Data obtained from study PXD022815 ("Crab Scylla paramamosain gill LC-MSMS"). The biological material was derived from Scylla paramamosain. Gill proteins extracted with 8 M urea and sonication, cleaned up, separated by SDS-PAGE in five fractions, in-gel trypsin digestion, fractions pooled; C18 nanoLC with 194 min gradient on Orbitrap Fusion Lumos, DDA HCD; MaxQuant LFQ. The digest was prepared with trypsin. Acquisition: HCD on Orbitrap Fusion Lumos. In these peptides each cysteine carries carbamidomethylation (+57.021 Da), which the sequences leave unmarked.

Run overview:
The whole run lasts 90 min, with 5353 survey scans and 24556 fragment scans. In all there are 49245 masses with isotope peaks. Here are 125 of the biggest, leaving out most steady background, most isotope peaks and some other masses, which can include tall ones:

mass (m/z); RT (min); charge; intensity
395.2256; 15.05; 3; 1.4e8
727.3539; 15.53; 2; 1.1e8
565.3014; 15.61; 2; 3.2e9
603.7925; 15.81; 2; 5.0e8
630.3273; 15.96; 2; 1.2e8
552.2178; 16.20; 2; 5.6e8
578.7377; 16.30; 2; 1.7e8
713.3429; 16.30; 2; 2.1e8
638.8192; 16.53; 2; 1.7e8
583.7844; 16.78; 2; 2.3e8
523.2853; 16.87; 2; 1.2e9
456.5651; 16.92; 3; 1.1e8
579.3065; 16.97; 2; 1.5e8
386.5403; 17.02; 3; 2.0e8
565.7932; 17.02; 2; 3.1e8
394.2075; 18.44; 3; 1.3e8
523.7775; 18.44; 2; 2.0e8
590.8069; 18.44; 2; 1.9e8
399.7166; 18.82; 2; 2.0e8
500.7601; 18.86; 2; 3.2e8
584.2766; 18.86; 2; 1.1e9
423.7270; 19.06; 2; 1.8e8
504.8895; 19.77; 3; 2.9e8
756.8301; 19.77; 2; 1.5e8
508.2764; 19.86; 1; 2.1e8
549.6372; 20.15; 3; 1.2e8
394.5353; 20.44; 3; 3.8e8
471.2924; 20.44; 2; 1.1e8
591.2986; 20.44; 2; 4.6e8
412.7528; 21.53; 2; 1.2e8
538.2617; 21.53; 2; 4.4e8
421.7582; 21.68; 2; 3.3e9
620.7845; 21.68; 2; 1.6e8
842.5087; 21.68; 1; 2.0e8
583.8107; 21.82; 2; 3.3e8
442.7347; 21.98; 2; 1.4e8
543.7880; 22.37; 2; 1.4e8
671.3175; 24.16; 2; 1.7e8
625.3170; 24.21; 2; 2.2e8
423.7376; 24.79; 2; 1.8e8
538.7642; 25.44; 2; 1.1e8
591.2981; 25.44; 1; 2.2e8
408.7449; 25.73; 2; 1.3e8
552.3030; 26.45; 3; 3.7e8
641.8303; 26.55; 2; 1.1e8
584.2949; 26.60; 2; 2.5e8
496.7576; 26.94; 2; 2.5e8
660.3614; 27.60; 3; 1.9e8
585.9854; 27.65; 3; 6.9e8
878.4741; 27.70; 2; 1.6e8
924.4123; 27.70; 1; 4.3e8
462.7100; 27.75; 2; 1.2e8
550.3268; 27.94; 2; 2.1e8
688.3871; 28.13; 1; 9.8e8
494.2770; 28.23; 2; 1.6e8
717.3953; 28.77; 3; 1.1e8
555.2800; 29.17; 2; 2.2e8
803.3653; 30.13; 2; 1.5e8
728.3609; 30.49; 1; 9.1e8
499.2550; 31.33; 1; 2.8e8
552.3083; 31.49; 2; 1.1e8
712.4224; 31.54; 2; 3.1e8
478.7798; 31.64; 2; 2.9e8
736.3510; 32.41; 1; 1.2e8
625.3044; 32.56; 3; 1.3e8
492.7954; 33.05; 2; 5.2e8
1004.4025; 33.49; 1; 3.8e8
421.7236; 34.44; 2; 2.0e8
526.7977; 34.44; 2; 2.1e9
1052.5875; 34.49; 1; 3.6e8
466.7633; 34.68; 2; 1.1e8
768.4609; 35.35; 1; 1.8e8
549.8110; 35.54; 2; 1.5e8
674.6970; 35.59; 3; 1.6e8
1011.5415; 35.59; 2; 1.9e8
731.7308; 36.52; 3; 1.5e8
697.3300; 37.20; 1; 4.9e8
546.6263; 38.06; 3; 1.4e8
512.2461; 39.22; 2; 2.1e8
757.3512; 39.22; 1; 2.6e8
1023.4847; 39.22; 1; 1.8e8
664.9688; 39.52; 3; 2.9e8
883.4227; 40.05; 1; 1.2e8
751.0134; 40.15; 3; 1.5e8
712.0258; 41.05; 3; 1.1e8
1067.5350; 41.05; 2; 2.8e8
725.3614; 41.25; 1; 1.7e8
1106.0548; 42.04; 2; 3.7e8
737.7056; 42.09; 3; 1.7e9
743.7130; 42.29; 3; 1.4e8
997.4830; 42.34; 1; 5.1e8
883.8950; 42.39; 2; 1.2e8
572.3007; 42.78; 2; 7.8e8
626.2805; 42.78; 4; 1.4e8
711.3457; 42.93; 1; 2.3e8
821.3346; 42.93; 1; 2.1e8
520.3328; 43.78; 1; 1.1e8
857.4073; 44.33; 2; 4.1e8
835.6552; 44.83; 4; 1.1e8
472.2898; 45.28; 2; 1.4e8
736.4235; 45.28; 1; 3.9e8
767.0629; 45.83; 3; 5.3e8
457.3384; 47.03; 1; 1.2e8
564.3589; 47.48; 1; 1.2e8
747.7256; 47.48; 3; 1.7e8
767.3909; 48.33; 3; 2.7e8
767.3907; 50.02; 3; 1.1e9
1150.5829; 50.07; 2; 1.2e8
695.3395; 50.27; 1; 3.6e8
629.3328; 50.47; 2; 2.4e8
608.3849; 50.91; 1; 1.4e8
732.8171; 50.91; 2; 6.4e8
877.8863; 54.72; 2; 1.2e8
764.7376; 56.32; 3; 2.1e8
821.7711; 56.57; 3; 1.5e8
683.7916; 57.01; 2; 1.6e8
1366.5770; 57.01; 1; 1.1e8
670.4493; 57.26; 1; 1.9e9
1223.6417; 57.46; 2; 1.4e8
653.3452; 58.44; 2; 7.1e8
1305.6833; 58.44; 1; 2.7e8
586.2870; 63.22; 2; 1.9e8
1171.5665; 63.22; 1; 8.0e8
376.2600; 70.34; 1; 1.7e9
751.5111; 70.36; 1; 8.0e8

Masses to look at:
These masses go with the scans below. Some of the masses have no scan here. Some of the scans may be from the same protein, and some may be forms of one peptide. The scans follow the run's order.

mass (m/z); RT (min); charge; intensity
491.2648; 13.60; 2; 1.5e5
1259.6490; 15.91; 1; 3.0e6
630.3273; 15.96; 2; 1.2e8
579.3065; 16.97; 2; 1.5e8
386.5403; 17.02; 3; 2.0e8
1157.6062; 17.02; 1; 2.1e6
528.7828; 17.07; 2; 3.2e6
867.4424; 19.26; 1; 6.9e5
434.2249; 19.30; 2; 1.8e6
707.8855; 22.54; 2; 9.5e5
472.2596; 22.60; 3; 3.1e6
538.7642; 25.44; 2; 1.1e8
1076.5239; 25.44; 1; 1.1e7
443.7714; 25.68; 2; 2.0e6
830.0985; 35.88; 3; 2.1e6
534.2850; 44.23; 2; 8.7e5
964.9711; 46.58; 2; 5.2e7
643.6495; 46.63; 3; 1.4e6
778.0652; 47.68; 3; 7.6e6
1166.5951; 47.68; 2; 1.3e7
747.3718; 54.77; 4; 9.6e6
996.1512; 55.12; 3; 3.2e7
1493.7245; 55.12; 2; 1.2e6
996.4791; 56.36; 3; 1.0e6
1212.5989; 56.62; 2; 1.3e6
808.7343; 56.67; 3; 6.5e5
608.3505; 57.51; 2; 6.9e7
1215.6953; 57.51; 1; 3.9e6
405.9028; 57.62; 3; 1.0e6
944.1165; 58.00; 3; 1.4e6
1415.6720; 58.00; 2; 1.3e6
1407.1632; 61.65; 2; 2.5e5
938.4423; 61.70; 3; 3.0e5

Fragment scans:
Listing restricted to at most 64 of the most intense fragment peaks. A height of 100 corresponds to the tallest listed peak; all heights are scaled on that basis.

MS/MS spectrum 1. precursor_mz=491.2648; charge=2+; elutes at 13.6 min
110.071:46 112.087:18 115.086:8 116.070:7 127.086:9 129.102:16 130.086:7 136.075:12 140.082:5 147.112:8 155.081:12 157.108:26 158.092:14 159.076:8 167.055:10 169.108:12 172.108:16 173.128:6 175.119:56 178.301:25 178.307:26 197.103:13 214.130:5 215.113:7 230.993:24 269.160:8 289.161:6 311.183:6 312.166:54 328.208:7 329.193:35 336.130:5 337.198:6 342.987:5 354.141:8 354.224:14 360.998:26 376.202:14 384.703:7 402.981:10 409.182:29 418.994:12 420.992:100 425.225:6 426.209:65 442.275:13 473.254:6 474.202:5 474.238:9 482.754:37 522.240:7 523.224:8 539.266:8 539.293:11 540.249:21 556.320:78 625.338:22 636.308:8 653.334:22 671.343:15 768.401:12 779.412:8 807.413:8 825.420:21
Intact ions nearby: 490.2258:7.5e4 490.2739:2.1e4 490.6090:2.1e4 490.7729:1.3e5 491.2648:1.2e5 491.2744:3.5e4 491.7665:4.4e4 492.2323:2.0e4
Proposed peptides:
1. RGPN[Deamidated]NLPGR | near certain
From: Uncharacterized protein (D2DT20)
Ions assigned:
- 556.320: y5
- 426.209: b4
- 175.119: y1
- 312.166: y3-NH3
- 482.754: precursor-NH3²⁺
- 329.193: y3
- 409.182: b4-NH3
- 157.108: y1-H2O
- 625.338: a6
- 653.334: b6
- 540.249: b5
- 825.420: y8
- 112.087: imm. R-NH3
- 671.343: y6
- 158.092: y1-NH3
- 197.103: b2-NH3
- 442.275: y4
- 768.401: y7
- 155.081: int. GP
- 539.293: y5-NH3
- 127.086: int. GP-CO
- 807.413: b8
- 523.224: b5-NH3
- 636.308: b6-NH3
- 779.412: a8
- 215.113: y2-NH3
- 384.703: y7²⁺
- 522.240: b5-H2O
- 311.183: b3
- 214.130: b2

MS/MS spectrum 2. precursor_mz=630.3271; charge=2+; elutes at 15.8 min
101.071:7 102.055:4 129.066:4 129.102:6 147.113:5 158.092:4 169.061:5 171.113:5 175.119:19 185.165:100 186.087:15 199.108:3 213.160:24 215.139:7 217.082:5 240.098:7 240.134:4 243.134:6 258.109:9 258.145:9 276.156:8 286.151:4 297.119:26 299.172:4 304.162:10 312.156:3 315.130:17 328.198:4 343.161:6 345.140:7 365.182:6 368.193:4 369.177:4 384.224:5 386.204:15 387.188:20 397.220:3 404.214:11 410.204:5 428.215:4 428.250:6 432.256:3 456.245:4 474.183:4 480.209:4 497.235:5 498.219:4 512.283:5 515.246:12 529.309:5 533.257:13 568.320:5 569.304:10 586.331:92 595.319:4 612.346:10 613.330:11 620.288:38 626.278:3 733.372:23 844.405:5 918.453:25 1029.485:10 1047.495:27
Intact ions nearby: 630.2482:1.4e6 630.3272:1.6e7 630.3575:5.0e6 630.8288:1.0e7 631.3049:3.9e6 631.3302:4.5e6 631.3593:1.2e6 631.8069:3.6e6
Proposed peptides:
1. VIEGQLSEQEK | near certain
From: Uncharacterized protein (D2DT20)
Ions assigned:
- 185.165: a2
- 620.288: y5
- 1047.495: y9
- 297.119: int. EGQ-H2O
- 918.453: y8
- 213.160: b2
- 733.372: y6
- 387.188: y3-NH3
- 315.130: int. EGQ
- 186.087: int. GQ
- 386.204: y3-H2O
- 533.257: y4
- 515.246: y4-H2O
- 404.214: y3
- 1029.485: y9-H2O
- 258.145: y2-H2O
- 258.109: int. EQ
- 276.156: y2
- 101.071: imm. Q
- 240.098: int. EQ-H2O
- 345.140: int. SEQ
- 215.139: int. IE-CO
- 243.134: int. IE
- 129.102: y1-H2O
- 217.082: int. SE
- 147.113: y1
- 844.405: y7-NH3
- 428.215: int. IEGQ
- 474.183: int. SEQE
- 102.055: imm. E
- 299.172: int. GQL
- 158.092: int. GQ-CO

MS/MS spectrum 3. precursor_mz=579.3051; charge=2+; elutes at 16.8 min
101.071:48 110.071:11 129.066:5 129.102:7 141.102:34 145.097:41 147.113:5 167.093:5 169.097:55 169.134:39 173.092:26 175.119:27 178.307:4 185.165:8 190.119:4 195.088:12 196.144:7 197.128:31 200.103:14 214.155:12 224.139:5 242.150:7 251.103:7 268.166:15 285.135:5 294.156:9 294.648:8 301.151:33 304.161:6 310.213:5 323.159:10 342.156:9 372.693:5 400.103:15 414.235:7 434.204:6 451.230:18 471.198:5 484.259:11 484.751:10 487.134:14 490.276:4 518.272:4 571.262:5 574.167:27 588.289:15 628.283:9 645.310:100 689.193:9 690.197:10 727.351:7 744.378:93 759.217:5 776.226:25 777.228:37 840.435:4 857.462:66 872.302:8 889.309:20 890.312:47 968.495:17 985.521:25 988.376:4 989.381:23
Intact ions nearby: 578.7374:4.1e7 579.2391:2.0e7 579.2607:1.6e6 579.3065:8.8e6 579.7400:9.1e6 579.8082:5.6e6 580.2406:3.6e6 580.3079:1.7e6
Proposed peptides:
1. TAQLVGHFER | near certain
From: Uncharacterized protein (D2DT20)
Ions assigned:
- 645.310: y5
- 744.378: y6
- 857.462: y7
- 101.071: imm. Q
- 145.097: a2
- 301.151: b3
- 175.119: y1
- 173.092: b2
- 985.521: y8
- 451.230: y3
- 968.495: y8-NH3
- 588.289: y4
- 200.103: int. AQ
- 214.155: int. QL-CO
- 195.088: int. GH
- 110.071: imm. H
- 484.259: y8-H2O²⁺
- 323.159: y5²⁺
- 484.751: y8-NH3²⁺
- 342.156: int. GHF
- 294.156: int. VGH
- 628.283: y5-NH3
- 242.150: int. QL
- 727.351: y6-NH3
- 414.235: b4
- 434.204: y3-NH3
- 304.161: y2
- 285.135: int. HF
- 372.693: y6²⁺
- 471.198: int. GHFE
- 571.262: y4-NH3
- 167.093: int. GH-CO
- 840.435: y7-NH3

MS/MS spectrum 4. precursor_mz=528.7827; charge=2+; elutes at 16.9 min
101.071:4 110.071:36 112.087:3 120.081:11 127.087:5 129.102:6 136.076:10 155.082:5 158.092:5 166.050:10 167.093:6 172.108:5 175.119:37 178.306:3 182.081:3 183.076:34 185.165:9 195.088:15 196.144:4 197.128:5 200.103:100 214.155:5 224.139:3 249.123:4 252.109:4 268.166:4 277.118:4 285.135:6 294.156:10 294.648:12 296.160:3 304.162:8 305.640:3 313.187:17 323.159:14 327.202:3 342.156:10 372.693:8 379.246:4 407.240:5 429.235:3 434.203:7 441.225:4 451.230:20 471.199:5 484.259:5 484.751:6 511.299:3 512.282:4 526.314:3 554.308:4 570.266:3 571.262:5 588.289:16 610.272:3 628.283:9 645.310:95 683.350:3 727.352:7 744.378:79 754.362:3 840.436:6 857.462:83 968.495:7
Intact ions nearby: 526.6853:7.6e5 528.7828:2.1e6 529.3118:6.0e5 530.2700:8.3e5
Relative to scan 3, this peptide measures about 101.04 Da lighter. Recurring here: that scan's y2, y3, y4, y5, y5²⁺, y6, y6²⁺ and y7. Moved by the same mass: that scan's b3 to 200.103 (b2 here), b4 to 313.187 (b3 here).
Proposed peptides:
1. AQLVGHFER | near certain
From: Uncharacterized protein (D2DT20)
Ions assigned:
- 200.103: b2
- 645.310: y5
- 857.462: y7
- 744.378: y6
- 175.119: y1
- 110.071: imm. H
- 183.076: b2-NH3
- 451.230: y3
- 313.187: b3
- 588.289: y4
- 195.088: int. GH
- 323.159: y5²⁺
- 294.648: y4²⁺
- 120.081: imm. F
- 294.156: int. VGH
- 342.156: int. GHF
- 628.283: y5-NH3
- 372.693: y6²⁺
- 304.162: y2
- 727.352: y6-NH3
- 968.495: y8-NH3
- 434.203: y3-NH3
- 840.436: y7-NH3
- 484.751: y8-NH3²⁺
- 167.093: int. GH-CO
- 285.135: int. HF
- 172.108: a2
- 484.259: y8-H2O²⁺
- 571.262: y4-NH3
- 158.092: y1-NH3
- 471.199: int. GHFE
- 407.240: int. LVGH
- 441.225: int. VGHF
- 101.071: imm. Q
- 249.123: int. FE-CO
- 277.118: int. FE
- 429.235: y7²⁺
- 112.087: imm. R-NH3
- 296.160: b3-NH3

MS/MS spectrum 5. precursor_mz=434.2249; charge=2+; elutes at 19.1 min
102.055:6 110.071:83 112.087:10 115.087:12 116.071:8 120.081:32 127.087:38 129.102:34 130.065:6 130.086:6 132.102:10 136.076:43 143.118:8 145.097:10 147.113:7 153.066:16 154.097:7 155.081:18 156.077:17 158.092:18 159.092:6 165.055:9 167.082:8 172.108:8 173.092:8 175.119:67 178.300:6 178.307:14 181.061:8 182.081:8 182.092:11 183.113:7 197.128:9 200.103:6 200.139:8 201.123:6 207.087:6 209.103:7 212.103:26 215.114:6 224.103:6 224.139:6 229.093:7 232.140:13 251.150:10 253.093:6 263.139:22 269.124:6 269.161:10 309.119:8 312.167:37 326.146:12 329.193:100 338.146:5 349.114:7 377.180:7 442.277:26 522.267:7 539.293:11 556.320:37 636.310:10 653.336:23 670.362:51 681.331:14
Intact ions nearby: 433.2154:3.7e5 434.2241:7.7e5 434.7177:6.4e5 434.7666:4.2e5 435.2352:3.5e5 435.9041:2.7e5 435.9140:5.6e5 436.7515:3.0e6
Relative to scan 1, this peptide measures about 114.08 Da lighter. Recurring here: that scan's y1, y3, y4 and y5.
Proposed peptides:
1. [Carbamyl]-GPNNLPGR | very likely
From: Uncharacterized protein (D2DT20)
Ions assigned:
- 329.193: y3
- 175.119: y1
- 670.362: y6
- 312.167: y3-NH3
- 556.320: y5
- 442.277: y4
- 653.336: y6-NH3
- 158.092: y1-NH3
- 232.140: y2
- 326.146: int. PNN
- 539.293: y5-NH3
- 636.310: b6
- 112.087: imm. R-NH3
- 215.114: y2-NH3

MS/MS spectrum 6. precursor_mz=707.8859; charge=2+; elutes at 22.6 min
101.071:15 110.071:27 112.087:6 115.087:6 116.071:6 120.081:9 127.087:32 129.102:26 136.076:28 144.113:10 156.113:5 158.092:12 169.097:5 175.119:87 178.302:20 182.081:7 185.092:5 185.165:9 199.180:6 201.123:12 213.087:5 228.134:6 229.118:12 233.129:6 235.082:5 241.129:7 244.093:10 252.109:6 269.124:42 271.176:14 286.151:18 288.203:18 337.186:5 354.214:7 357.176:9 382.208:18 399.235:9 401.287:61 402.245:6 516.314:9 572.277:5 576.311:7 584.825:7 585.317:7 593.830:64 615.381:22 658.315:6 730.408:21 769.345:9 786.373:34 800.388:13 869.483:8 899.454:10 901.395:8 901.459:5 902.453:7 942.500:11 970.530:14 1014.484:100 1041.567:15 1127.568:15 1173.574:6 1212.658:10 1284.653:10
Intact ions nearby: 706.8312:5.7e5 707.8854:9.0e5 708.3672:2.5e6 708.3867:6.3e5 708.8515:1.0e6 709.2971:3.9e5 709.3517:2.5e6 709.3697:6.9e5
Proposed peptides:
1. IDQATRDVDIIR | near certain
From: Uncharacterized protein (D2DT20)
Ions assigned:
- 1014.484: b9
- 175.119: y1
- 593.830: y10²⁺
- 401.287: y3
- 615.381: y5
- 730.408: y6
- 288.203: y2
- 1127.568: b10
- 1041.567: y9-NH3
- 101.071: imm. Q
- 271.176: y2-NH3
- 970.530: y8-NH3
- 800.388: b7
- 229.118: b2
- 158.092: y1-NH3
- 201.123: a2
- 1284.653: y11-NH3
- 899.454: b8
- 244.093: int. DQ
- 516.314: y4
- 357.176: b3
- 869.483: y7-NH3
- 584.825: y10-H2O²⁺
- 585.317: y10-NH3²⁺
- 112.087: imm. R-NH3

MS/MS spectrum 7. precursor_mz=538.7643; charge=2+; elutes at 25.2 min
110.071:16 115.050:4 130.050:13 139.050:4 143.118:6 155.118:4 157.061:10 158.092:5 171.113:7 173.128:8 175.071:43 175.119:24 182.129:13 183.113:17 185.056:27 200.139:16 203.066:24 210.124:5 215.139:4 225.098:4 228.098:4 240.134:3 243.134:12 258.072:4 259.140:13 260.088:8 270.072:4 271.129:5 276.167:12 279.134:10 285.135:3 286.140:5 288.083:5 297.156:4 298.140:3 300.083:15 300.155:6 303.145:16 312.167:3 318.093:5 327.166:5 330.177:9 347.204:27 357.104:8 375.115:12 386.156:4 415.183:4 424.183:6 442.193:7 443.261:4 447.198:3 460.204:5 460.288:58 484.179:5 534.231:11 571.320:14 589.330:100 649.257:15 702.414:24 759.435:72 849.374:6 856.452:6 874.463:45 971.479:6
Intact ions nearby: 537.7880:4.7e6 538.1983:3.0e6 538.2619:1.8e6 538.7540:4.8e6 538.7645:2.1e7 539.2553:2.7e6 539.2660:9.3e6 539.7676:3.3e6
Proposed peptides:
1. DSDGLELATR | near certain
From: Uncharacterized protein (D2DT20)
Ions assigned:
- 589.330: y5
- 759.435: y7
- 460.288: y4
- 874.463: y8
- 175.071: a2
- 185.056: b2-H2O
- 347.204: y3
- 702.414: y6
- 203.066: b2
- 175.119: y1
- 300.083: b3-H2O
- 571.320: y5-H2O
- 259.140: y2-NH3
- 375.115: b4
- 243.134: int. LE
- 276.167: y2
- 330.177: y3-NH3
- 260.088: int. SDG
- 357.104: b4-H2O
- 171.113: int. GL
- 856.452: y8-H2O
- 300.155: int. GLE
- 143.118: int. GL-CO
- 158.092: y1-NH3
- 318.093: b3
- 286.140: int. DGL
- 215.139: int. LE-CO
- 415.183: int. DGLE
- 443.261: y4-NH3

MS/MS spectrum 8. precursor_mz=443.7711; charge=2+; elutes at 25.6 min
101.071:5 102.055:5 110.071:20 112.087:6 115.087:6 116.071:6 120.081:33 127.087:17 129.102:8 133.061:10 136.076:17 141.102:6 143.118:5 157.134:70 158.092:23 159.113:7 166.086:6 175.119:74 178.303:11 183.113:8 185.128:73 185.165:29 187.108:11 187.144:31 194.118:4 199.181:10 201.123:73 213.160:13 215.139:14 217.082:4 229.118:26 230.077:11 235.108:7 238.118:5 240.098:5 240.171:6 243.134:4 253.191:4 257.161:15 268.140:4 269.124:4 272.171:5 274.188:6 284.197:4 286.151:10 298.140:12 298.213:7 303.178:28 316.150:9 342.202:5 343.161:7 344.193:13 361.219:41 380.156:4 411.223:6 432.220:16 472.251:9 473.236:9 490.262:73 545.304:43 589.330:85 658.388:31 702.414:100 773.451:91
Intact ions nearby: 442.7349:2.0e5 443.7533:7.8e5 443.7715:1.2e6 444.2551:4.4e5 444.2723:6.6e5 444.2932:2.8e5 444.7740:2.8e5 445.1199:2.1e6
Proposed peptides:
1. IALVESVR | near certain
From: Uncharacterized protein (D2DT20)
Ions assigned:
- 702.414: y6
- 773.451: y7
- 589.330: y5
- 175.119: y1
- 185.128: b2
- 490.262: y4
- 201.123: int. VE-CO
- 157.134: a2
- 361.219: y3
- 185.165: int. LV-CO
- 229.118: int. VE
- 158.092: y1-NH3
- 257.161: y2-NH3
- 344.193: y3-NH3
- 213.160: int. LV
- 298.140: int. VES-H2O
- 187.108: int. SV
- 472.251: y4-H2O
- 473.236: y4-NH3
- 316.150: int. VES
- 159.113: int. SV-CO
- 298.213: b3
- 274.188: y2
- 112.087: imm. R-NH3
- 342.202: int. LVE
- 102.055: imm. E
- 217.082: int. ES
- 284.197: int. ALV

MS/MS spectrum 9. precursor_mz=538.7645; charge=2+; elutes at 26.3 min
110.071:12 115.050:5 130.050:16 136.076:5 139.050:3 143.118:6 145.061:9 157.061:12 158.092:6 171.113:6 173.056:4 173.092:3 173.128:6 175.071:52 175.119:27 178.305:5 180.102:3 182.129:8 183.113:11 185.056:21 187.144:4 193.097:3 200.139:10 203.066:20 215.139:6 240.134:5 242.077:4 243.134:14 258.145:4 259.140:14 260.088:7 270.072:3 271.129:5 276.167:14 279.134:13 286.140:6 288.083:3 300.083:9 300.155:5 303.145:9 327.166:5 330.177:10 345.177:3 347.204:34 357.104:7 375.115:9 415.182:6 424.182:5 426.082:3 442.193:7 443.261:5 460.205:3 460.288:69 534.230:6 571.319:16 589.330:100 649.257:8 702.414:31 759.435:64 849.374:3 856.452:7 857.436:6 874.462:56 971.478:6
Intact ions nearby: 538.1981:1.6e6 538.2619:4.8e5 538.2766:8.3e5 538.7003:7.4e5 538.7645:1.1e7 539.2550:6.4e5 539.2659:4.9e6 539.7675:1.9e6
The same precursor as scan 7. The peaks in common include scan 7's y1, y2, y3, y4, y5, y6, y7 and y8.
Proposed peptides:
1. DSDGLELATR | near certain
From: Uncharacterized protein (D2DT20)
Ions assigned:
- 589.330: y5
- 460.288: y4
- 759.435: y7
- 874.462: y8
- 175.071: a2
- 347.204: y3
- 702.414: y6
- 175.119: y1
- 185.056: b2-H2O
- 203.066: b2
- 571.319: y5-H2O
- 259.140: y2-NH3
- 243.134: int. LE
- 276.167: y2
- 330.177: y3-NH3
- 145.061: int. DG-CO
- 300.083: b3-H2O
- 375.115: b4
- 357.104: b4-H2O
- 260.088: int. SDG
- 856.452: y8-H2O
- 286.140: int. DGL
- 158.092: y1-NH3
- 215.139: int. LE-CO
- 143.118: int. GL-CO
- 415.182: int. DGLE
- 857.436: y8-NH3
- 171.113: int. GL
- 300.155: int. GLE
- 443.261: y4-NH3
- 242.077: int. SDG-H2O
- 173.056: int. DG
- 173.092: int. AT

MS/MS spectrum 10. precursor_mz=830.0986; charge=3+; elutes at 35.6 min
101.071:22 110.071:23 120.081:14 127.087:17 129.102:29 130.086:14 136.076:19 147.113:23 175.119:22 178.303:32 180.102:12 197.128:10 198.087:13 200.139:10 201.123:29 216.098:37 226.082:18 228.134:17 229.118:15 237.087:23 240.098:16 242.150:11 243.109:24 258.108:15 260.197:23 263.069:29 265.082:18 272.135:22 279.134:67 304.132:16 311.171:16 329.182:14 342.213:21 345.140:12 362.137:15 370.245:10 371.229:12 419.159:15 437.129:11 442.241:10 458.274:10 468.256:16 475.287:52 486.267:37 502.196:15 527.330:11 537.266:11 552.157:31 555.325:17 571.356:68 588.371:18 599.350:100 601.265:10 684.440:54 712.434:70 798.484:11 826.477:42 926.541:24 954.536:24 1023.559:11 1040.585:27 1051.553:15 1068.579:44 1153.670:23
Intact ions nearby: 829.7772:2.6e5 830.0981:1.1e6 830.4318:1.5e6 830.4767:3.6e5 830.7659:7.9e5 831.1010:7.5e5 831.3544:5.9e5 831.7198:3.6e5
Proposed peptides:
1. RDITIINQNIM[Oxidation]NNSEQISQIK | near certain
From: Uncharacterized protein (D2DT20)
Ions assigned:
- 599.350: b5
- 712.434: b6
- 571.356: a5
- 684.440: a6
- 475.287: y4
- 1068.579: b9
- 826.477: b7
- 486.267: b4
- 129.102: y1-H2O
- 1040.585: a9
- 954.536: b8
- 926.541: a8
- 147.113: y1
- 260.197: y2
- 101.071: imm. Q
- 272.135: b2
- 588.371: y5
- 311.171: int. QIS-H2O
- 468.256: b4-H2O
- 1051.553: b9-NH3
- 329.182: int. QIS
- 130.086: y1-NH3
- 345.140: int. SEQ
- 371.229: y3-NH3
- 798.484: a7
- 370.245: y3-H2O
- 458.274: a4

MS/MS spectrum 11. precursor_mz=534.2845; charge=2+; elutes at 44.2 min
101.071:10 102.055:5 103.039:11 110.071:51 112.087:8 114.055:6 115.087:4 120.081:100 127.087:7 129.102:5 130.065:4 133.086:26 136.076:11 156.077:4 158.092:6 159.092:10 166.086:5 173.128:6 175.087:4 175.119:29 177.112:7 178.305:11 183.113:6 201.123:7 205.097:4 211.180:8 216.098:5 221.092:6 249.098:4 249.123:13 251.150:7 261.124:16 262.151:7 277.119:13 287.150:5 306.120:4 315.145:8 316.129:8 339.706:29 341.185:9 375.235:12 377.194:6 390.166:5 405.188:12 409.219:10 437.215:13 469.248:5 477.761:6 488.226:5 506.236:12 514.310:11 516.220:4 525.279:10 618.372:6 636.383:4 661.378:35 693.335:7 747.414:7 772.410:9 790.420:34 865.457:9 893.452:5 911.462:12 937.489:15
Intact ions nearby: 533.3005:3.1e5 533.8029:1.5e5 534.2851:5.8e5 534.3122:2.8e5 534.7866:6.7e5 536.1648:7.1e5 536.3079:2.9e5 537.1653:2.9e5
Proposed peptides:
1. [Acetyl]-AFEFRLSR | near certain
From: Uncharacterized protein (D2DT20)
Ions assigned:
- 120.081: imm. F
- 661.378: y5-NH3
- 790.420: y6-NH3
- 339.706: y5²⁺
- 175.119: y1
- 261.124: b2
- 937.489: y7-NH3
- 277.119: int. FE
- 249.123: int. FE-CO
- 375.235: y3
- 514.310: y4-NH3
- 525.279: precursor-H2O²⁺
- 865.457: a7
- 112.087: imm. R-NH3
- 693.335: b5
- 201.123: int. LS
- 262.151: y2
- 477.761: y7²⁺
- 183.113: int. LS-H2O
- 114.055: b1
- 173.128: int. LS-CO
- 158.092: y1-NH3
- 102.055: imm. E
- 390.166: b3
- 893.452: b7
- 469.248: y7-NH3²⁺

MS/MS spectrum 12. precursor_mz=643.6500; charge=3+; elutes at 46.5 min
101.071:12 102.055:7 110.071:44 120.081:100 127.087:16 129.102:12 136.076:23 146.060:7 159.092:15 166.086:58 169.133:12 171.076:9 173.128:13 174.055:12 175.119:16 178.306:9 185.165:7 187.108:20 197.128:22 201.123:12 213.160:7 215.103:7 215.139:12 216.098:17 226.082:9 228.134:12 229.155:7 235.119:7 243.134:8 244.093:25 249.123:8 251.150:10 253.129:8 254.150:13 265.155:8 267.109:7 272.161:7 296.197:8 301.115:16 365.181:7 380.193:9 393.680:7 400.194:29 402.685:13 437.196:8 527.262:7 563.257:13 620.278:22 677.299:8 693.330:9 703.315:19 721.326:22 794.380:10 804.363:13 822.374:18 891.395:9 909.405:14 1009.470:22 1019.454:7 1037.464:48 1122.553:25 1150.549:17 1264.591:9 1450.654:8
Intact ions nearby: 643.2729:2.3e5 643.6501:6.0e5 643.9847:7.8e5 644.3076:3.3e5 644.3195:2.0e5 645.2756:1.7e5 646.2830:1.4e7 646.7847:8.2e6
Proposed peptides:
1. RQDYGTTSQINEGLTVF | near certain
From: Uncharacterized protein (D2DT20)
Ions assigned:
- 120.081: imm. F
- 166.086: y1
- 1037.464: b9
- 400.194: b3
- 1122.553: a10
- 244.093: int. QD
- 136.076: imm. Y
- 1009.470: a9
- 620.278: b5
- 721.326: b6
- 197.128: int. LT-H2O
- 703.315: b6-H2O
- 822.374: b7
- 1150.549: b10
- 216.098: int. SQ
- 301.115: int. NEG
- 909.405: b8
- 804.363: b7-H2O
- 563.257: b4
- 402.685: b7-H2O²⁺
- 254.150: int. GLT-H2O
- 173.128: int. TV-CO
- 228.134: int. IN
- 101.071: imm. Q
- 201.123: int. TV
- 215.139: int. LT
- 794.380: a7
- 891.395: b8-H2O
- 1264.591: b11
- 693.330: a6
- 265.155: y2
- 1450.654: b13
- 102.055: imm. E
- 272.161: int. GLT
- 1019.454: b9-H2O

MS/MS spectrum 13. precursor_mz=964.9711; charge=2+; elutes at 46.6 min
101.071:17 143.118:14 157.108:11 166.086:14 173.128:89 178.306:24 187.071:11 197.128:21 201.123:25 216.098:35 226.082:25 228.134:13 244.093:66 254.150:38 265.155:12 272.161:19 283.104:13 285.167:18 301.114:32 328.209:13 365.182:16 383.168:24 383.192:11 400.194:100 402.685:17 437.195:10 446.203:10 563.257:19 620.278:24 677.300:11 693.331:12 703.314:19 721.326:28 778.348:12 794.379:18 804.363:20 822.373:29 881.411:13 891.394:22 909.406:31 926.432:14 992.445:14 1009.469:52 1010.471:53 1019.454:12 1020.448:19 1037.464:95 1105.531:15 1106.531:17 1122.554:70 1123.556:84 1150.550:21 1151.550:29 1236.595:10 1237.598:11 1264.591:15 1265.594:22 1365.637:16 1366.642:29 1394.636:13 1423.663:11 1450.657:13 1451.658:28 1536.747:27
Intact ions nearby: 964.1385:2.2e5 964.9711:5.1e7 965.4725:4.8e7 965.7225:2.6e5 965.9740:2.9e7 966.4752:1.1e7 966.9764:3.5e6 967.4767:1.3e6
The same neutral mass as scan 12, in a different charge state and at about the same time. The peaks in common include that scan's b7, b8, b9, b10, b11, b13, y1 and y2.
Proposed peptides:
1. RQDYGTTSQINEGLTVF | near certain
From: Uncharacterized protein (D2DT20)
Ions assigned:
- 400.194: b3
- 1037.464: b9
- 1123.556: a10 isotope
- 1122.554: a10
- 1010.471: a9 isotope
- 1009.469: a9
- 254.150: int. GLT-H2O
- 301.114: int. NEG
- 909.406: b8
- 1151.550: b10 isotope
- 822.373: b7
- 721.326: b6
- 383.168: b3-NH3
- 620.278: b5
- 1265.594: b11 isotope
- 891.394: b8-H2O
- 1150.550: b10
- 804.363: b7-H2O
- 563.257: b4
- 272.161: int. GLT
- 703.314: b6-H2O
- 794.379: a7
- 285.167: b2
- 101.071: imm. Q
- 1264.591: b11
- 166.086: y1
- 283.104: int. NEG-H2O
- 881.411: a8
- 1450.657: b13
- 693.331: a6
- 265.155: y2
- 1019.454: b9-H2O
- 1237.598: a11 isotope
- 1236.595: a11
- 446.203: b8-H2O²⁺

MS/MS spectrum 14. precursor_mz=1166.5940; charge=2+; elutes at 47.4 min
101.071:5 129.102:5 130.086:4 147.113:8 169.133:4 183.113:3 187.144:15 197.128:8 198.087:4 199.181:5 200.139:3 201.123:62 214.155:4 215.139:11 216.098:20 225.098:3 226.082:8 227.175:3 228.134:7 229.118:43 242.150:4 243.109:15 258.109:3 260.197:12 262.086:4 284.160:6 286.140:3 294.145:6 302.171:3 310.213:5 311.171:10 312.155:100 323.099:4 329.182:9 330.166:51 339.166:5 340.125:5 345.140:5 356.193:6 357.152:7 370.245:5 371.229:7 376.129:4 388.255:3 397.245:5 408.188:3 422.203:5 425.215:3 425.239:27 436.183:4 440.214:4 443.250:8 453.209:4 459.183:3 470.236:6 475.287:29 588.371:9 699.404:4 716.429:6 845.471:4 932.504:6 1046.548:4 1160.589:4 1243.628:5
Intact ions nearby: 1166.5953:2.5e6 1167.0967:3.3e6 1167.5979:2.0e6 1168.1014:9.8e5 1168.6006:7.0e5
Relative to scan 10, the neutral mass is about 156.10 Da lighter. Shared peaks include that scan's y1, y2, y4 and y5. Moved by the same mass: that scan's b4 to 330.166 (b3 here), b5 to 443.250 (b4 here).
Proposed peptides:
1. DITIINQNIM[Oxidation]NNSEQISQIK | near certain
From: Uncharacterized protein (D2DT20)
Ions assigned:
- 312.155: b3-H2O
- 201.123: a2
- 330.166: b3
- 229.118: b2
- 475.287: y4
- 425.239: b4-H2O
- 216.098: int. SQ
- 243.109: int. NQ
- 187.144: int. IT-CO
- 260.197: y2
- 215.139: int. IT
- 311.171: int. QIS-H2O
- 588.371: y5
- 329.182: int. QIS
- 443.250: b4
- 147.113: y1
- 197.128: int. IT-H2O
- 357.152: int. NQN
- 371.229: y3-NH3
- 228.134: int. IN
- 932.504: y8
- 716.429: y6
- 470.236: int. INQN
- 356.193: int. INQ
- 101.071: imm. Q
- 129.102: y1-H2O
- 345.140: int. SEQ
- 1243.628: y11-CH4SO
- 370.245: y3-H2O
- 199.181: int. II-CO
- 1160.589: y10
- 699.404: y6-NH3
- 262.086: int. M[Oxidation]N
- 214.155: int. QI-CO
- 242.150: int. QI
- 845.471: y7
- 1046.548: y9
- 376.129: int. M[Oxidation]NN
- 130.086: y1-NH3
- 198.087: int. SQ-H2O
- 388.255: y3
- 200.139: int. IN-CO
- 258.109: int. EQ
- 302.171: a3
- 459.183: int. NSEQ
- 227.175: int. II

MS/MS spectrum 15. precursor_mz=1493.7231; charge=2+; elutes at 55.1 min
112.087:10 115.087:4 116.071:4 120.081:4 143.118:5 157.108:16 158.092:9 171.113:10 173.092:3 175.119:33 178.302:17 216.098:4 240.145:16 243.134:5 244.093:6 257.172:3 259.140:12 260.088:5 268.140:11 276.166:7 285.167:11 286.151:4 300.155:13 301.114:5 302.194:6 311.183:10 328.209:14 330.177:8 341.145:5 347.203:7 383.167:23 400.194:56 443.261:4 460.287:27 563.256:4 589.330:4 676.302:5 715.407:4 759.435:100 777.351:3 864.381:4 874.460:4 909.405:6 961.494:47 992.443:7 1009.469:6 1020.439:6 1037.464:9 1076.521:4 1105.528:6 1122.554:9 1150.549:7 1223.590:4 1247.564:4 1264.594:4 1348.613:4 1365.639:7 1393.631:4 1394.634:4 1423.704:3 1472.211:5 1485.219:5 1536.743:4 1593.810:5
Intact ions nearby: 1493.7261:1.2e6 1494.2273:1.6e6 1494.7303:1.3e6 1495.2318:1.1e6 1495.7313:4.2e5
Compared with scan 12, the neutral mass is about 1057.50 Da heavier. The peaks in common include scan 12's b3, b4, b8, b9, b10 and b11. Moved by the same mass: scan 12's y1 to 1223.590 (y11 here).
Proposed peptides:
1. RQDYGTTSQINEGLTVFDSDGLELATR | near certain
From: Uncharacterized protein (D2DT20)
Ions assigned:
- 759.435: y7
- 400.194: b3
- 961.494: y9
- 175.119: y1
- 460.287: y4
- 383.167: b3-NH3
- 157.108: y1-H2O
- 300.155: int. EGL
- 259.140: y2-NH3
- 285.167: b2
- 268.140: b2-NH3
- 112.087: imm. R-NH3
- 171.113: int. GL
- 158.092: y1-NH3
- 1122.554: a10
- 1037.464: b9
- 330.177: y3-NH3
- 1365.639: a12
- 347.203: y3
- 1150.549: b10
- 276.166: y2
- 909.405: b8
- 1009.469: a9
- 1020.439: b9-NH3
- 244.093: int. QD
- 143.118: int. GL-CO
- 243.134: int. LE
- 301.114: int. NEG
- 260.088: int. SDG
- 1593.810: y15
- 1485.219: precursor-NH3²⁺
- 589.330: y5
- 1223.590: y11
- 1264.594: b11
- 1394.634: b12 isotope
- 563.256: b4
- 1393.631: b12
- 1247.564: b11-NH3
- 1076.521: y10
- 874.460: y8
- 443.261: y4-NH3
- 120.081: imm. F
- 216.098: int. SQ
- 257.172: a2
- 173.092: int. AT
- 1423.704: y13

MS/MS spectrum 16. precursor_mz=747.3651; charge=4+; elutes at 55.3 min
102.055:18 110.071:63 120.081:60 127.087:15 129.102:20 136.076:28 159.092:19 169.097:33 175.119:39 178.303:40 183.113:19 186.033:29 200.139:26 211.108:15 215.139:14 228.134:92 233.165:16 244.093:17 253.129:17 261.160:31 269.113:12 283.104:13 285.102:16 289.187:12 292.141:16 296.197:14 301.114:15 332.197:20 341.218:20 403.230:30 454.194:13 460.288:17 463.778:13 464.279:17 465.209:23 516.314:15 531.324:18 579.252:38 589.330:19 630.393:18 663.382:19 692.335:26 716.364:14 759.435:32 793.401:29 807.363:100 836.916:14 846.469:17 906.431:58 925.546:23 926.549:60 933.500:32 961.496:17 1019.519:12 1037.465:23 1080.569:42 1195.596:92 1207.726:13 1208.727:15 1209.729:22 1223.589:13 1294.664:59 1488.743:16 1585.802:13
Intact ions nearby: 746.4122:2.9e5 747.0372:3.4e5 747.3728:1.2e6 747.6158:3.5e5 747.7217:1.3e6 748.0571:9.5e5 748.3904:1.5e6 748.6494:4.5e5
Same neutral mass as scan 15, at another charge and at about the same time. The peaks in common include scan 15's b9, y1, y4, y5, y7, y9 and y11.
Proposed peptides:
1. RQDYGTTSQINEGLTVFDSDGLELATR | very likely
From: Uncharacterized protein (D2DT20)
Ions assigned:
- 120.081: imm. F
- 175.119: y1
- 759.435: y7
- 136.076: imm. Y
- 1037.465: b9
- 589.330: y5
- 102.055: imm. E
- 460.288: y4
- 961.496: y9
- 1223.589: y11

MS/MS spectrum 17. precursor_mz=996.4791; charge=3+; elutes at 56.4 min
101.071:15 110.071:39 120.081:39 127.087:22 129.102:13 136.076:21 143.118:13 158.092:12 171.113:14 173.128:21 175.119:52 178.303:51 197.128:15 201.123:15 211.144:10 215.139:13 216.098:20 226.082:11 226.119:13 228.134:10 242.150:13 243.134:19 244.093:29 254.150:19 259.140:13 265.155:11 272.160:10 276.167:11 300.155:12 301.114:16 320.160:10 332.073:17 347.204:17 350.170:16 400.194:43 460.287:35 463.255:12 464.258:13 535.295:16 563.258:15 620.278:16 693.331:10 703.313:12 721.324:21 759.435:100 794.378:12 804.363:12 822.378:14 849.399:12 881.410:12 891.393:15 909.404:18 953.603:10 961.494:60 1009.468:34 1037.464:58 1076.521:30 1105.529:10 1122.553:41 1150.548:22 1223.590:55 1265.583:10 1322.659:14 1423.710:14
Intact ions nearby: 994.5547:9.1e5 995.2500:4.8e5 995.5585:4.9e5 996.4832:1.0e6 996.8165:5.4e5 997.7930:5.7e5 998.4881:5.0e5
Relative to scan 15, this peptide measures about 0.98 Da heavier. Recurring here: scan 15's y2, y3, y4, y7, y9, y10, y11 and y13. Moved by the same mass: scan 15's b11 to 1265.583.
Proposed peptides:
1. RQDYGTTSQIN[Deamidated]EGLTVFDSDGLELATR | near certain
From: Uncharacterized protein (D2DT20)
Ions assigned:
- 759.435: y7
- 961.494: y9
- 1037.464: b9
- 1223.590: y11
- 175.119: y1
- 400.194: b3
- 1122.553: a10
- 120.081: imm. F
- 460.287: y4
- 1009.468: a9
- 1076.521: y10
- 244.093: int. QD
- 1150.548: b10
- 721.324: b6
- 136.076: imm. Y
- 173.128: int. TV-CO
- 216.098: int. SQ
- 243.134: int. LE
- 254.150: int. GLT-H2O
- 909.404: b8
- 347.204: y3
- 620.278: b5
- 101.071: imm. Q
- 197.128: int. LT-H2O
- 891.393: b8-H2O
- 201.123: int. TV
- 563.258: b4
- 1423.710: y13
- 822.378: b7
- 171.113: int. GL
- 1322.659: y12
- 143.118: int. GL-CO
- 242.150: int. QI
- 215.139: int. LT
- 259.140: y2-NH3
- 703.313: b6-H2O
- 158.092: y1-NH3
- 804.363: b7-H2O
- 881.410: a8
- 300.155: int. EGL
- 794.378: a7
- 276.167: y2
- 1265.583: b11
- 272.160: int. GLT
- 693.331: a6

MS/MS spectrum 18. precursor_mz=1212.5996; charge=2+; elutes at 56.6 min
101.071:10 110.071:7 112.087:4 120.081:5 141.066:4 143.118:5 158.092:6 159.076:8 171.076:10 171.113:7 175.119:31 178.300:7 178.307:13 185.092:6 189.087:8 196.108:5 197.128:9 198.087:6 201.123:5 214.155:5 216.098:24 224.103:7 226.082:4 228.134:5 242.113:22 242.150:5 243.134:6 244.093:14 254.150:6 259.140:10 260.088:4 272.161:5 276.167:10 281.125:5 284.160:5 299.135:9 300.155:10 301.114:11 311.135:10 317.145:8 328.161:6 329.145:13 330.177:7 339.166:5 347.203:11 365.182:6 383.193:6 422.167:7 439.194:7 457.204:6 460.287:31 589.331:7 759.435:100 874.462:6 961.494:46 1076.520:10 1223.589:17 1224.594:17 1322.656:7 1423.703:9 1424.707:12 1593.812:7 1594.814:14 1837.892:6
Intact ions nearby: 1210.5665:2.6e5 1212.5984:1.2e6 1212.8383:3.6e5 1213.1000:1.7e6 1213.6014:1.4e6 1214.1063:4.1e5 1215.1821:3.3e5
Compared with scan 16, the neutral mass is about 562.25 Da lighter. The peaks in common include scan 16's y1, y4, y5, y7, y9 and y11.
Proposed peptides:
1. GTTSQINEGLTVFDSDGLELATR | near certain
From: Uncharacterized protein (D2DT20)
Ions assigned:
- 759.435: y7
- 961.494: y9
- 175.119: y1
- 460.287: y4
- 216.098: int. SQ
- 242.113: b3-H2O
- 1224.594: y11 isotope
- 1223.589: y11
- 244.093: int. NE
- 329.145: b4-H2O
- 1424.707: y13 isotope
- 347.203: y3
- 301.114: int. NEG
- 101.071: imm. Q
- 1076.520: y10
- 259.140: y2-NH3
- 276.167: y2
- 171.076: int. TS-H2O
- 300.155: int. EGL
- 1423.703: y13
- 299.135: int. TSQ-H2O
- 159.076: b2
- 189.087: int. TS
- 317.145: int. TSQ
- 589.331: y5
- 171.113: int. GL
- 1593.812: y15
- 1322.656: y12
- 330.177: y3-NH3
- 158.092: y1-NH3
- 254.150: int. GLT-H2O
- 457.204: b5-H2O
- 198.087: int. SQ-H2O
- 243.134: int. LE
- 874.462: y8
- 228.134: int. IN
- 143.118: int. GL-CO
- 242.150: int. QI
- 214.155: int. QI-CO
- 272.161: int. GLT
- 201.123: int. TV
- 120.081: imm. F
- 226.082: int. NE-H2O
- 141.066: b2-H2O
- 260.088: int. SDG
- 112.087: imm. R-NH3

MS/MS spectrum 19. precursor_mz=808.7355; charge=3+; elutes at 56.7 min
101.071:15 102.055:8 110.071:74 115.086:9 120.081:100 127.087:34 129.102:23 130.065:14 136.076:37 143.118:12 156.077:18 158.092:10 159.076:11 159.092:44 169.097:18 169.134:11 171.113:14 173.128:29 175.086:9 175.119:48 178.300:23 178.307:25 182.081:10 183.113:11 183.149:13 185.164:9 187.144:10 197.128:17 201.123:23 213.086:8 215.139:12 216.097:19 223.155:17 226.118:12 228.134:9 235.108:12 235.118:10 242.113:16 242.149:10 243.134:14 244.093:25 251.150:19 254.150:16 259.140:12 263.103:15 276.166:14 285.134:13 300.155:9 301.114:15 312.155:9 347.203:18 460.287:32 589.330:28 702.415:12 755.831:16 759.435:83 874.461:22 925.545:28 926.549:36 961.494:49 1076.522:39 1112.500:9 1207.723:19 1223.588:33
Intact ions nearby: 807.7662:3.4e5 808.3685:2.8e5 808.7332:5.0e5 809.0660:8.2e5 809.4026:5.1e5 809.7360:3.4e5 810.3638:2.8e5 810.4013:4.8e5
The same neutral mass as scan 18, at another charge and at about the same time. Recurring here: scan 18's y3, y4, y5, y7, y8, y9, y10 and y11.
Proposed peptides:
1. GTTSQINEGLTVFDSDGLELATR | near certain
From: Uncharacterized protein (D2DT20)
Ions assigned:
- 120.081: imm. F
- 759.435: y7
- 961.494: y9
- 175.119: y1
- 1076.522: y10
- 1223.588: y11
- 460.287: y4
- 589.330: y5
- 874.461: y8
- 347.203: y3
- 242.113: b3-H2O
- 301.114: int. NEG
- 101.071: imm. Q
- 276.166: y2
- 259.140: y2-NH3
- 702.415: y6
- 159.076: b2
- 158.092: y1-NH3
- 300.155: int. EGL
- 102.055: imm. E

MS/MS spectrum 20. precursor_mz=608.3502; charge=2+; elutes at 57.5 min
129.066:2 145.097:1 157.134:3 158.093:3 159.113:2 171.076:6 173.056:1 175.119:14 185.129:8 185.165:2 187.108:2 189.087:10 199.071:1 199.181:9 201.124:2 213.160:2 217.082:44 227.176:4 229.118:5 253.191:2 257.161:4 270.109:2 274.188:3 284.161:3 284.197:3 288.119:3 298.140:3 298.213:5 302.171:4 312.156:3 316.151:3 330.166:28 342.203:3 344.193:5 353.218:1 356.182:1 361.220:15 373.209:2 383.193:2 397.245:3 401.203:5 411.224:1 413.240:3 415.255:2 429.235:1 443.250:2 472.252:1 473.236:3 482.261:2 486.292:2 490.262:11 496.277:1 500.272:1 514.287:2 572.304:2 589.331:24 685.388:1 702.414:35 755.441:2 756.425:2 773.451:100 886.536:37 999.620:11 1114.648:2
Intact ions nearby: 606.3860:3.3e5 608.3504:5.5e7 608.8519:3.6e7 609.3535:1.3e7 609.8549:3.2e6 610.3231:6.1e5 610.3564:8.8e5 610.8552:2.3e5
Relative to scan 8, the neutral mass is about 329.16 Da heavier. Recurring here: that scan's y1, y2, y3, y4, y5, y6 and y7. Shifted by that mass: that scan's b2 to 514.287 (b5 here).
Proposed peptides:
1. TDLIALVESVR | near certain
From: Uncharacterized protein (D2DT20)
Ions assigned:
- 773.451: y7
- 217.082: b2
- 886.536: y8
- 702.414: y6
- 330.166: b3
- 589.331: y5
- 361.220: y3
- 175.119: y1
- 490.262: y4
- 999.620: y9
- 189.087: a2
- 199.181: int. LI-CO
- 185.129: int. IA
- 298.213: int. LIA
- 344.193: y3-NH3
- 229.118: int. DL
- 302.171: a3
- 227.176: int. LI
- 257.161: y2-NH3
- 473.236: y4-NH3
- 298.140: int. VES-H2O
- 413.240: int. DLIA
- 284.197: int. ALV
- 158.093: y1-NH3
- 312.156: b3-H2O
- 342.203: int. DLI
- 316.151: int. VES
- 157.134: int. IA-CO
- 274.188: y2
- 187.108: int. SV
- 514.287: b5
- 201.124: int. DL-CO
- 755.441: y7-H2O
- 213.160: int. LV
- 443.250: b4
- 1114.648: y10
- 756.425: y7-NH3
- 185.165: int. LV-CO
- 415.255: a4
- 572.304: y5-NH3
- 486.292: a5
- 159.113: int. SV-CO
- 496.277: b5-H2O
- 472.252: y4-H2O
- 199.071: b2-H2O
- 685.388: y6-NH3
- 429.235: int. LVES

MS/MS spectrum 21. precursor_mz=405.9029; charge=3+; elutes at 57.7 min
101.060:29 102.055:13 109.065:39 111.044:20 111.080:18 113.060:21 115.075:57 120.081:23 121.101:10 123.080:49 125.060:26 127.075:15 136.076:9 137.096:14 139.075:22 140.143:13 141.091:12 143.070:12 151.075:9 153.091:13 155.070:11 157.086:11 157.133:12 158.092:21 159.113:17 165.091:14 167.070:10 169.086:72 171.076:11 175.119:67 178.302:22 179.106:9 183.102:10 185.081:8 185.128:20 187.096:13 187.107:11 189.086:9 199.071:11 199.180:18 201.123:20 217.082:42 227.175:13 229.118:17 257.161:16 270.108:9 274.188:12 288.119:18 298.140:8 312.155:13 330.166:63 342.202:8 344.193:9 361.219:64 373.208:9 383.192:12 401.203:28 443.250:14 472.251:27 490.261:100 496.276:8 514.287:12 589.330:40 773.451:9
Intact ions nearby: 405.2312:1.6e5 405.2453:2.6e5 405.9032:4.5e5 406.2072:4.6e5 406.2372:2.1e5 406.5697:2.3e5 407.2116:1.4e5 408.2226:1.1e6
The same neutral mass as scan 20, at another charge and at about the same time. Recurring here: that scan's b4, b5, y1, y2, y3, y4, y5 and y7.
Proposed peptides:
1. TDLIALVESVR | near certain
From: Uncharacterized protein (D2DT20)
Ions assigned:
- 490.261: y4
- 175.119: y1
- 361.219: y3
- 330.166: b3
- 217.082: b2
- 589.330: y5
- 472.251: y4-H2O
- 158.092: y1-NH3
- 257.161: y2-NH3
- 443.250: b4
- 312.155: b3-H2O
- 102.055: imm. E
- 274.188: y2
- 514.287: b5
- 199.071: b2-H2O
- 773.451: y7
- 344.193: y3-NH3
- 189.086: a2
- 342.202: int. DLI
- 496.276: b5-H2O

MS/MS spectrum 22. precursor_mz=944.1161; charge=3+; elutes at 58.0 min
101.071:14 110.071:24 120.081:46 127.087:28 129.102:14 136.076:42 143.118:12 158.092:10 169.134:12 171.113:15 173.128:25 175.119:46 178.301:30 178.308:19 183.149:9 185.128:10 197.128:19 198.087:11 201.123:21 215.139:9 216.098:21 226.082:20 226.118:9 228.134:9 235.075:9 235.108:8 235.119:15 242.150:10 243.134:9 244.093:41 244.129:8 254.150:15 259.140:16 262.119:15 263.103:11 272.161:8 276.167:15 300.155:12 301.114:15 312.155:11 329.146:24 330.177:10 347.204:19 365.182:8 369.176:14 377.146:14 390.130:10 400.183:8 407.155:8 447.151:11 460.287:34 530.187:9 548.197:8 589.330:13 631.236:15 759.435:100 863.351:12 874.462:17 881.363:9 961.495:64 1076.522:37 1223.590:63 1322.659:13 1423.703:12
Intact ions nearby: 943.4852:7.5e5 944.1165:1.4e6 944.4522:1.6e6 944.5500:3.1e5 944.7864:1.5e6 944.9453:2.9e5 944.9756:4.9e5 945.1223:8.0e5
Against scan 16, this peptide measures about 156.10 Da lighter. Shared peaks include scan 16's y1, y4, y5, y7, y9 and y11. Shifted by that mass: that scan's b9 to 881.363 (b8 here).
Proposed peptides:
1. QDYGTTSQINEGLTVFDSDGLELATR | near certain
From: Uncharacterized protein (D2DT20)
Ions assigned:
- 759.435: y7
- 961.495: y9
- 1223.590: y11
- 175.119: y1
- 120.081: imm. F
- 136.076: imm. Y
- 244.093: b2
- 1076.522: y10
- 460.287: y4
- 173.128: int. TV-CO
- 216.098: a2
- 201.123: int. TV
- 226.082: b2-H2O
- 347.204: y3
- 197.128: int. LT-H2O
- 874.462: y8
- 259.140: y2-NH3
- 254.150: int. GLT-H2O
- 276.167: y2
- 301.114: int. NEG
- 171.113: int. GL
- 101.071: a1
- 1322.659: y12
- 589.330: y5
- 1423.703: y13
- 143.118: int. GL-CO
- 300.155: int. EGL
- 863.351: b8-H2O
- 263.103: int. FD
- 447.151: b4-NH3
- 158.092: y1-NH3
- 242.150: int. QI
- 330.177: y3-NH3
- 390.130: b3-NH3
- 185.128: int. LA
- 228.134: int. IN
- 243.134: int. LE
- 215.139: int. LT
- 881.363: b8
- 235.108: int. FD-CO
- 407.155: b3
- 272.161: int. GLT
- 548.197: b5-NH3

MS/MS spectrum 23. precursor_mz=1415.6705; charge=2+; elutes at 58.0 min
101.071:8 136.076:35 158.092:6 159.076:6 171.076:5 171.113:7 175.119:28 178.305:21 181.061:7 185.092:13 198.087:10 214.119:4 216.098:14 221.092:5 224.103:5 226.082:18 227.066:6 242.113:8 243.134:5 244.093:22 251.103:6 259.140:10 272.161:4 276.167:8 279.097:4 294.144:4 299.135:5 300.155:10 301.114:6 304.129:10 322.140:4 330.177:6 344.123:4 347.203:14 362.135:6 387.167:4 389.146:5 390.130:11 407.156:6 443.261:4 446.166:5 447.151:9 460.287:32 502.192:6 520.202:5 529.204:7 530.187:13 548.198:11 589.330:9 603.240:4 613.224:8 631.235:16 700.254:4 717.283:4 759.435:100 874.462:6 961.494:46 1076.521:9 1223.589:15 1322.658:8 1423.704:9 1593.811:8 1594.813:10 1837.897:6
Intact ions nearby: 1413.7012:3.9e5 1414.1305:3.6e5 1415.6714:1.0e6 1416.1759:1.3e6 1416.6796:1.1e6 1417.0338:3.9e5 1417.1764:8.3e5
The same neutral mass as scan 22, in a different charge state and at about the same time. Shared peaks include that scan's y5, y7, y8, y9, y10, y11, y12 and y13.
Proposed peptides:
1. QDYGTTSQINEGLTVFDSDGLELATR | near certain
From: Uncharacterized protein (D2DT20)
Ions assigned:
- 759.435: y7
- 961.494: y9
- 136.076: imm. Y
- 460.287: y4
- 175.119: y1
- 244.093: b2
- 226.082: b2-H2O
- 1223.589: y11
- 216.098: a2
- 347.203: y3
- 390.130: b3-NH3
- 548.198: b5-NH3
- 259.140: y2-NH3
- 304.129: int. YGT-H2O
- 300.155: int. EGL
- 1594.813: y15 isotope
- 447.151: b4-NH3
- 1423.704: y13
- 1076.521: y10
- 589.330: y5
- 101.071: a1
- 276.167: y2
- 1593.811: y15
- 1322.658: y12
- 171.113: int. GL
- 158.092: y1-NH3
- 159.076: int. GT
- 227.066: b2-NH3
- 301.114: int. NEG
- 407.156: b3
- 251.103: int. DY-CO
- 874.462: y8
- 330.177: y3-NH3
- 243.134: int. LE
- 446.166: b4-H2O
- 221.092: int. YG
- 389.146: b3-H2O
- 322.140: int. YGT
- 279.097: int. DY
- 272.161: int. GLT
- 443.261: y4-NH3

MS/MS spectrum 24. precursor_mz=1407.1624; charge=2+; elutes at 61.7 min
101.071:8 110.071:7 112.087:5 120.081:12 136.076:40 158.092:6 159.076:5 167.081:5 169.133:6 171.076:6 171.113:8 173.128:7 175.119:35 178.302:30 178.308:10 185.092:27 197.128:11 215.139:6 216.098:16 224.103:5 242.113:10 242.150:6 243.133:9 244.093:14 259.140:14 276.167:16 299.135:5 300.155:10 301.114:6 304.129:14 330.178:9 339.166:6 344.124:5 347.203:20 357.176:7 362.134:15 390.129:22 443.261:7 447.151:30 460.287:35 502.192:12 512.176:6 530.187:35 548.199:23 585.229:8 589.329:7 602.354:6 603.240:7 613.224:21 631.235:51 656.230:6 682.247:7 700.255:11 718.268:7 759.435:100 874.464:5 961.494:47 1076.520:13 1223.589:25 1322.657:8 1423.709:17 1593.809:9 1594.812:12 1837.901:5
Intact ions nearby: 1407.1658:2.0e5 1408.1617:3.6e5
Compared with scan 23, this peptide measures about 17.02 Da lighter. The peaks in common include that scan's y7, y8, y9, y10, y11, y12, y13 and y15. Shifted by that mass: scan 23's b3 to 390.129.
Proposed peptides:
1. [Gln->pyro-Glu]-QDYGTTSQINEGLTVFDSDGLELATR | near certain
From: Uncharacterized protein (D2DT20)
Ions assigned:
- 759.435: y7
- 631.235: b6-H2O
- 961.494: y9
- 136.076: imm. Y
- 530.187: b5-H2O
- 460.287: y4
- 175.119: y1
- 447.151: b4
- 1223.589: y11
- 548.199: b5
- 390.129: b3
- 347.203: y3
- 1423.709: y13
- 216.098: int. SQ
- 276.167: y2
- 362.134: a3
- 244.093: int. NE
- 259.140: y2-NH3
- 1076.520: y10
- 1594.812: y15 isotope
- 120.081: imm. F
- 197.128: int. LT-H2O
- 300.155: int. EGL
- 1593.809: y15
- 330.178: y3-NH3
- 243.133: int. LE
- 171.113: int. GL
- 101.071: imm. Q
- 1322.657: y12
- 589.329: y5
- 718.268: b7-H2O
- 357.176: int. INE
- 443.261: y4-NH3
- 301.114: int. NEG
- 215.139: int. LT
- 242.150: int. QI
- 158.092: y1-NH3
- 339.166: int. INE-H2O
- 874.464: y8
- 112.087: imm. R-NH3
- 159.076: int. GT

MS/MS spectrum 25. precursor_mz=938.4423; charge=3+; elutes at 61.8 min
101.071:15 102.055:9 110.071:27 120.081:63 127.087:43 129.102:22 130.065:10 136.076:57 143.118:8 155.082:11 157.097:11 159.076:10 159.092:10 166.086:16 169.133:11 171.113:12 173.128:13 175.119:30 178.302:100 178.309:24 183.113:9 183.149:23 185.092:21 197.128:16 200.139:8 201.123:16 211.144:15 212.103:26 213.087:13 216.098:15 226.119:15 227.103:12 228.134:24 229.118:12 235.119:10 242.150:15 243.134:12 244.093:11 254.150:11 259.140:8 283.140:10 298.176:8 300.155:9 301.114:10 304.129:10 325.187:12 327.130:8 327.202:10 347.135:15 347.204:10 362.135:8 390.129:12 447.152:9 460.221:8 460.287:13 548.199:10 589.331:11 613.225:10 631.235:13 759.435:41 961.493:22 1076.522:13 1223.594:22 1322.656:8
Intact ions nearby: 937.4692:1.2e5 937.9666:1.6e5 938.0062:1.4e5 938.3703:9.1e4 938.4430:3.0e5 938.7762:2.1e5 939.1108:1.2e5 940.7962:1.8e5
The same neutral mass as scan 24, at another charge and at about the same time. The peaks in common include scan 24's y3, y4, y5, y7, y9, y10, y11 and y12.
Proposed peptides:
1. [Gln->pyro-Glu]-QDYGTTSQINEGLTVFDSDGLELATR | very likely
From: Uncharacterized protein (D2DT20)
Ions assigned:
- 120.081: imm. F
- 136.076: imm. Y
- 759.435: y7
- 175.119: y1
- 1223.594: y11
- 961.493: y9
- 101.071: imm. Q
- 460.287: y4
- 1076.522: y10
- 631.235: b6-H2O
- 390.129: b3
- 589.331: y5
- 548.199: b5
- 347.204: y3
- 301.114: int. NEG
- 300.155: int. EGL
- 102.055: imm. E
- 447.152: b4
- 362.135: a3
- 259.140: y2-NH3
- 1322.656: y12

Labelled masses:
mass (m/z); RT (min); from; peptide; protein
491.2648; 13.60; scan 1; RGPN[Deamidated]NLPGR; Uncharacterized protein (D2DT20)
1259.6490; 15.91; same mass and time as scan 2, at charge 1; VIEGQLSEQEK; Uncharacterized protein (D2DT20)
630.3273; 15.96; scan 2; VIEGQLSEQEK; Uncharacterized protein (D2DT20)
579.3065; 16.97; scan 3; TAQLVGHFER; Uncharacterized protein (D2DT20)
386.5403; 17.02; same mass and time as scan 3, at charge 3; TAQLVGHFER; Uncharacterized protein (D2DT20)
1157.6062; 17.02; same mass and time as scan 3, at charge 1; TAQLVGHFER; Uncharacterized protein (D2DT20)
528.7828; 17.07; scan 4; AQLVGHFER; Uncharacterized protein (D2DT20)
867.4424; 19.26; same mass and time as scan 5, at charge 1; [Carbamyl]-GPNNLPGR; Uncharacterized protein (D2DT20)
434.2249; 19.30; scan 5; [Carbamyl]-GPNNLPGR; Uncharacterized protein (D2DT20)
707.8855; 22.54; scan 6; IDQATRDVDIIR; Uncharacterized protein (D2DT20)
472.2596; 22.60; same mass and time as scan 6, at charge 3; IDQATRDVDIIR; Uncharacterized protein (D2DT20)
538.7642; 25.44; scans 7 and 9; DSDGLELATR; Uncharacterized protein (D2DT20)
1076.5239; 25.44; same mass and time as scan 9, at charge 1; DSDGLELATR; Uncharacterized protein (D2DT20)
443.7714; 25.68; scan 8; IALVESVR; Uncharacterized protein (D2DT20)
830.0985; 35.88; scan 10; RDITIINQNIM[Oxidation]NNSEQISQIK; Uncharacterized protein (D2DT20)
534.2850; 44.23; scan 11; [Acetyl]-AFEFRLSR; Uncharacterized protein (D2DT20)
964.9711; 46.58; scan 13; RQDYGTTSQINEGLTVF; Uncharacterized protein (D2DT20)
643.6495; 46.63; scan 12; RQDYGTTSQINEGLTVF; Uncharacterized protein (D2DT20)
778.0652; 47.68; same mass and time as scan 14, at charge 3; DITIINQNIM[Oxidation]NNSEQISQIK; Uncharacterized protein (D2DT20)
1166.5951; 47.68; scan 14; DITIINQNIM[Oxidation]NNSEQISQIK; Uncharacterized protein (D2DT20)
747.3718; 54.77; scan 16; RQDYGTTSQINEGLTVFDSDGLELATR; Uncharacterized protein (D2DT20)
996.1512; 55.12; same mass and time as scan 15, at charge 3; RQDYGTTSQINEGLTVFDSDGLELATR; Uncharacterized protein (D2DT20)
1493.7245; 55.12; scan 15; RQDYGTTSQINEGLTVFDSDGLELATR; Uncharacterized protein (D2DT20)
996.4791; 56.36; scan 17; RQDYGTTSQIN[Deamidated]EGLTVFDSDGLELATR; Uncharacterized protein (D2DT20)
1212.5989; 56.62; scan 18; GTTSQINEGLTVFDSDGLELATR; Uncharacterized protein (D2DT20)
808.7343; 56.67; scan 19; GTTSQINEGLTVFDSDGLELATR; Uncharacterized protein (D2DT20)
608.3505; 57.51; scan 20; TDLIALVESVR; Uncharacterized protein (D2DT20)
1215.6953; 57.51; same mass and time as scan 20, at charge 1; TDLIALVESVR; Uncharacterized protein (D2DT20)
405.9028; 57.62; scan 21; TDLIALVESVR; Uncharacterized protein (D2DT20)
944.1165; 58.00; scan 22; QDYGTTSQINEGLTVFDSDGLELATR; Uncharacterized protein (D2DT20)
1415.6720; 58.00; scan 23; QDYGTTSQINEGLTVFDSDGLELATR; Uncharacterized protein (D2DT20)
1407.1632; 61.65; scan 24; [Gln->pyro-Glu]-QDYGTTSQINEGLTVFDSDGLELATR; Uncharacterized protein (D2DT20)
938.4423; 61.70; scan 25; [Gln->pyro-Glu]-QDYGTTSQINEGLTVFDSDGLELATR; Uncharacterized protein (D2DT20)

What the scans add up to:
- Scans 1, 2, 3, 4, 5, 6, 7, 8, 9, 10, 11, 12, 13, 14, 15, 16, 17, 18, 19, 20, 21, 22, 23, 24 and 25: 16 peptides of Uncharacterized protein (D2DT20). These scans cover residues 2-18, 23-61, 84-94, 99-108 and 112-143 of its 147 residues.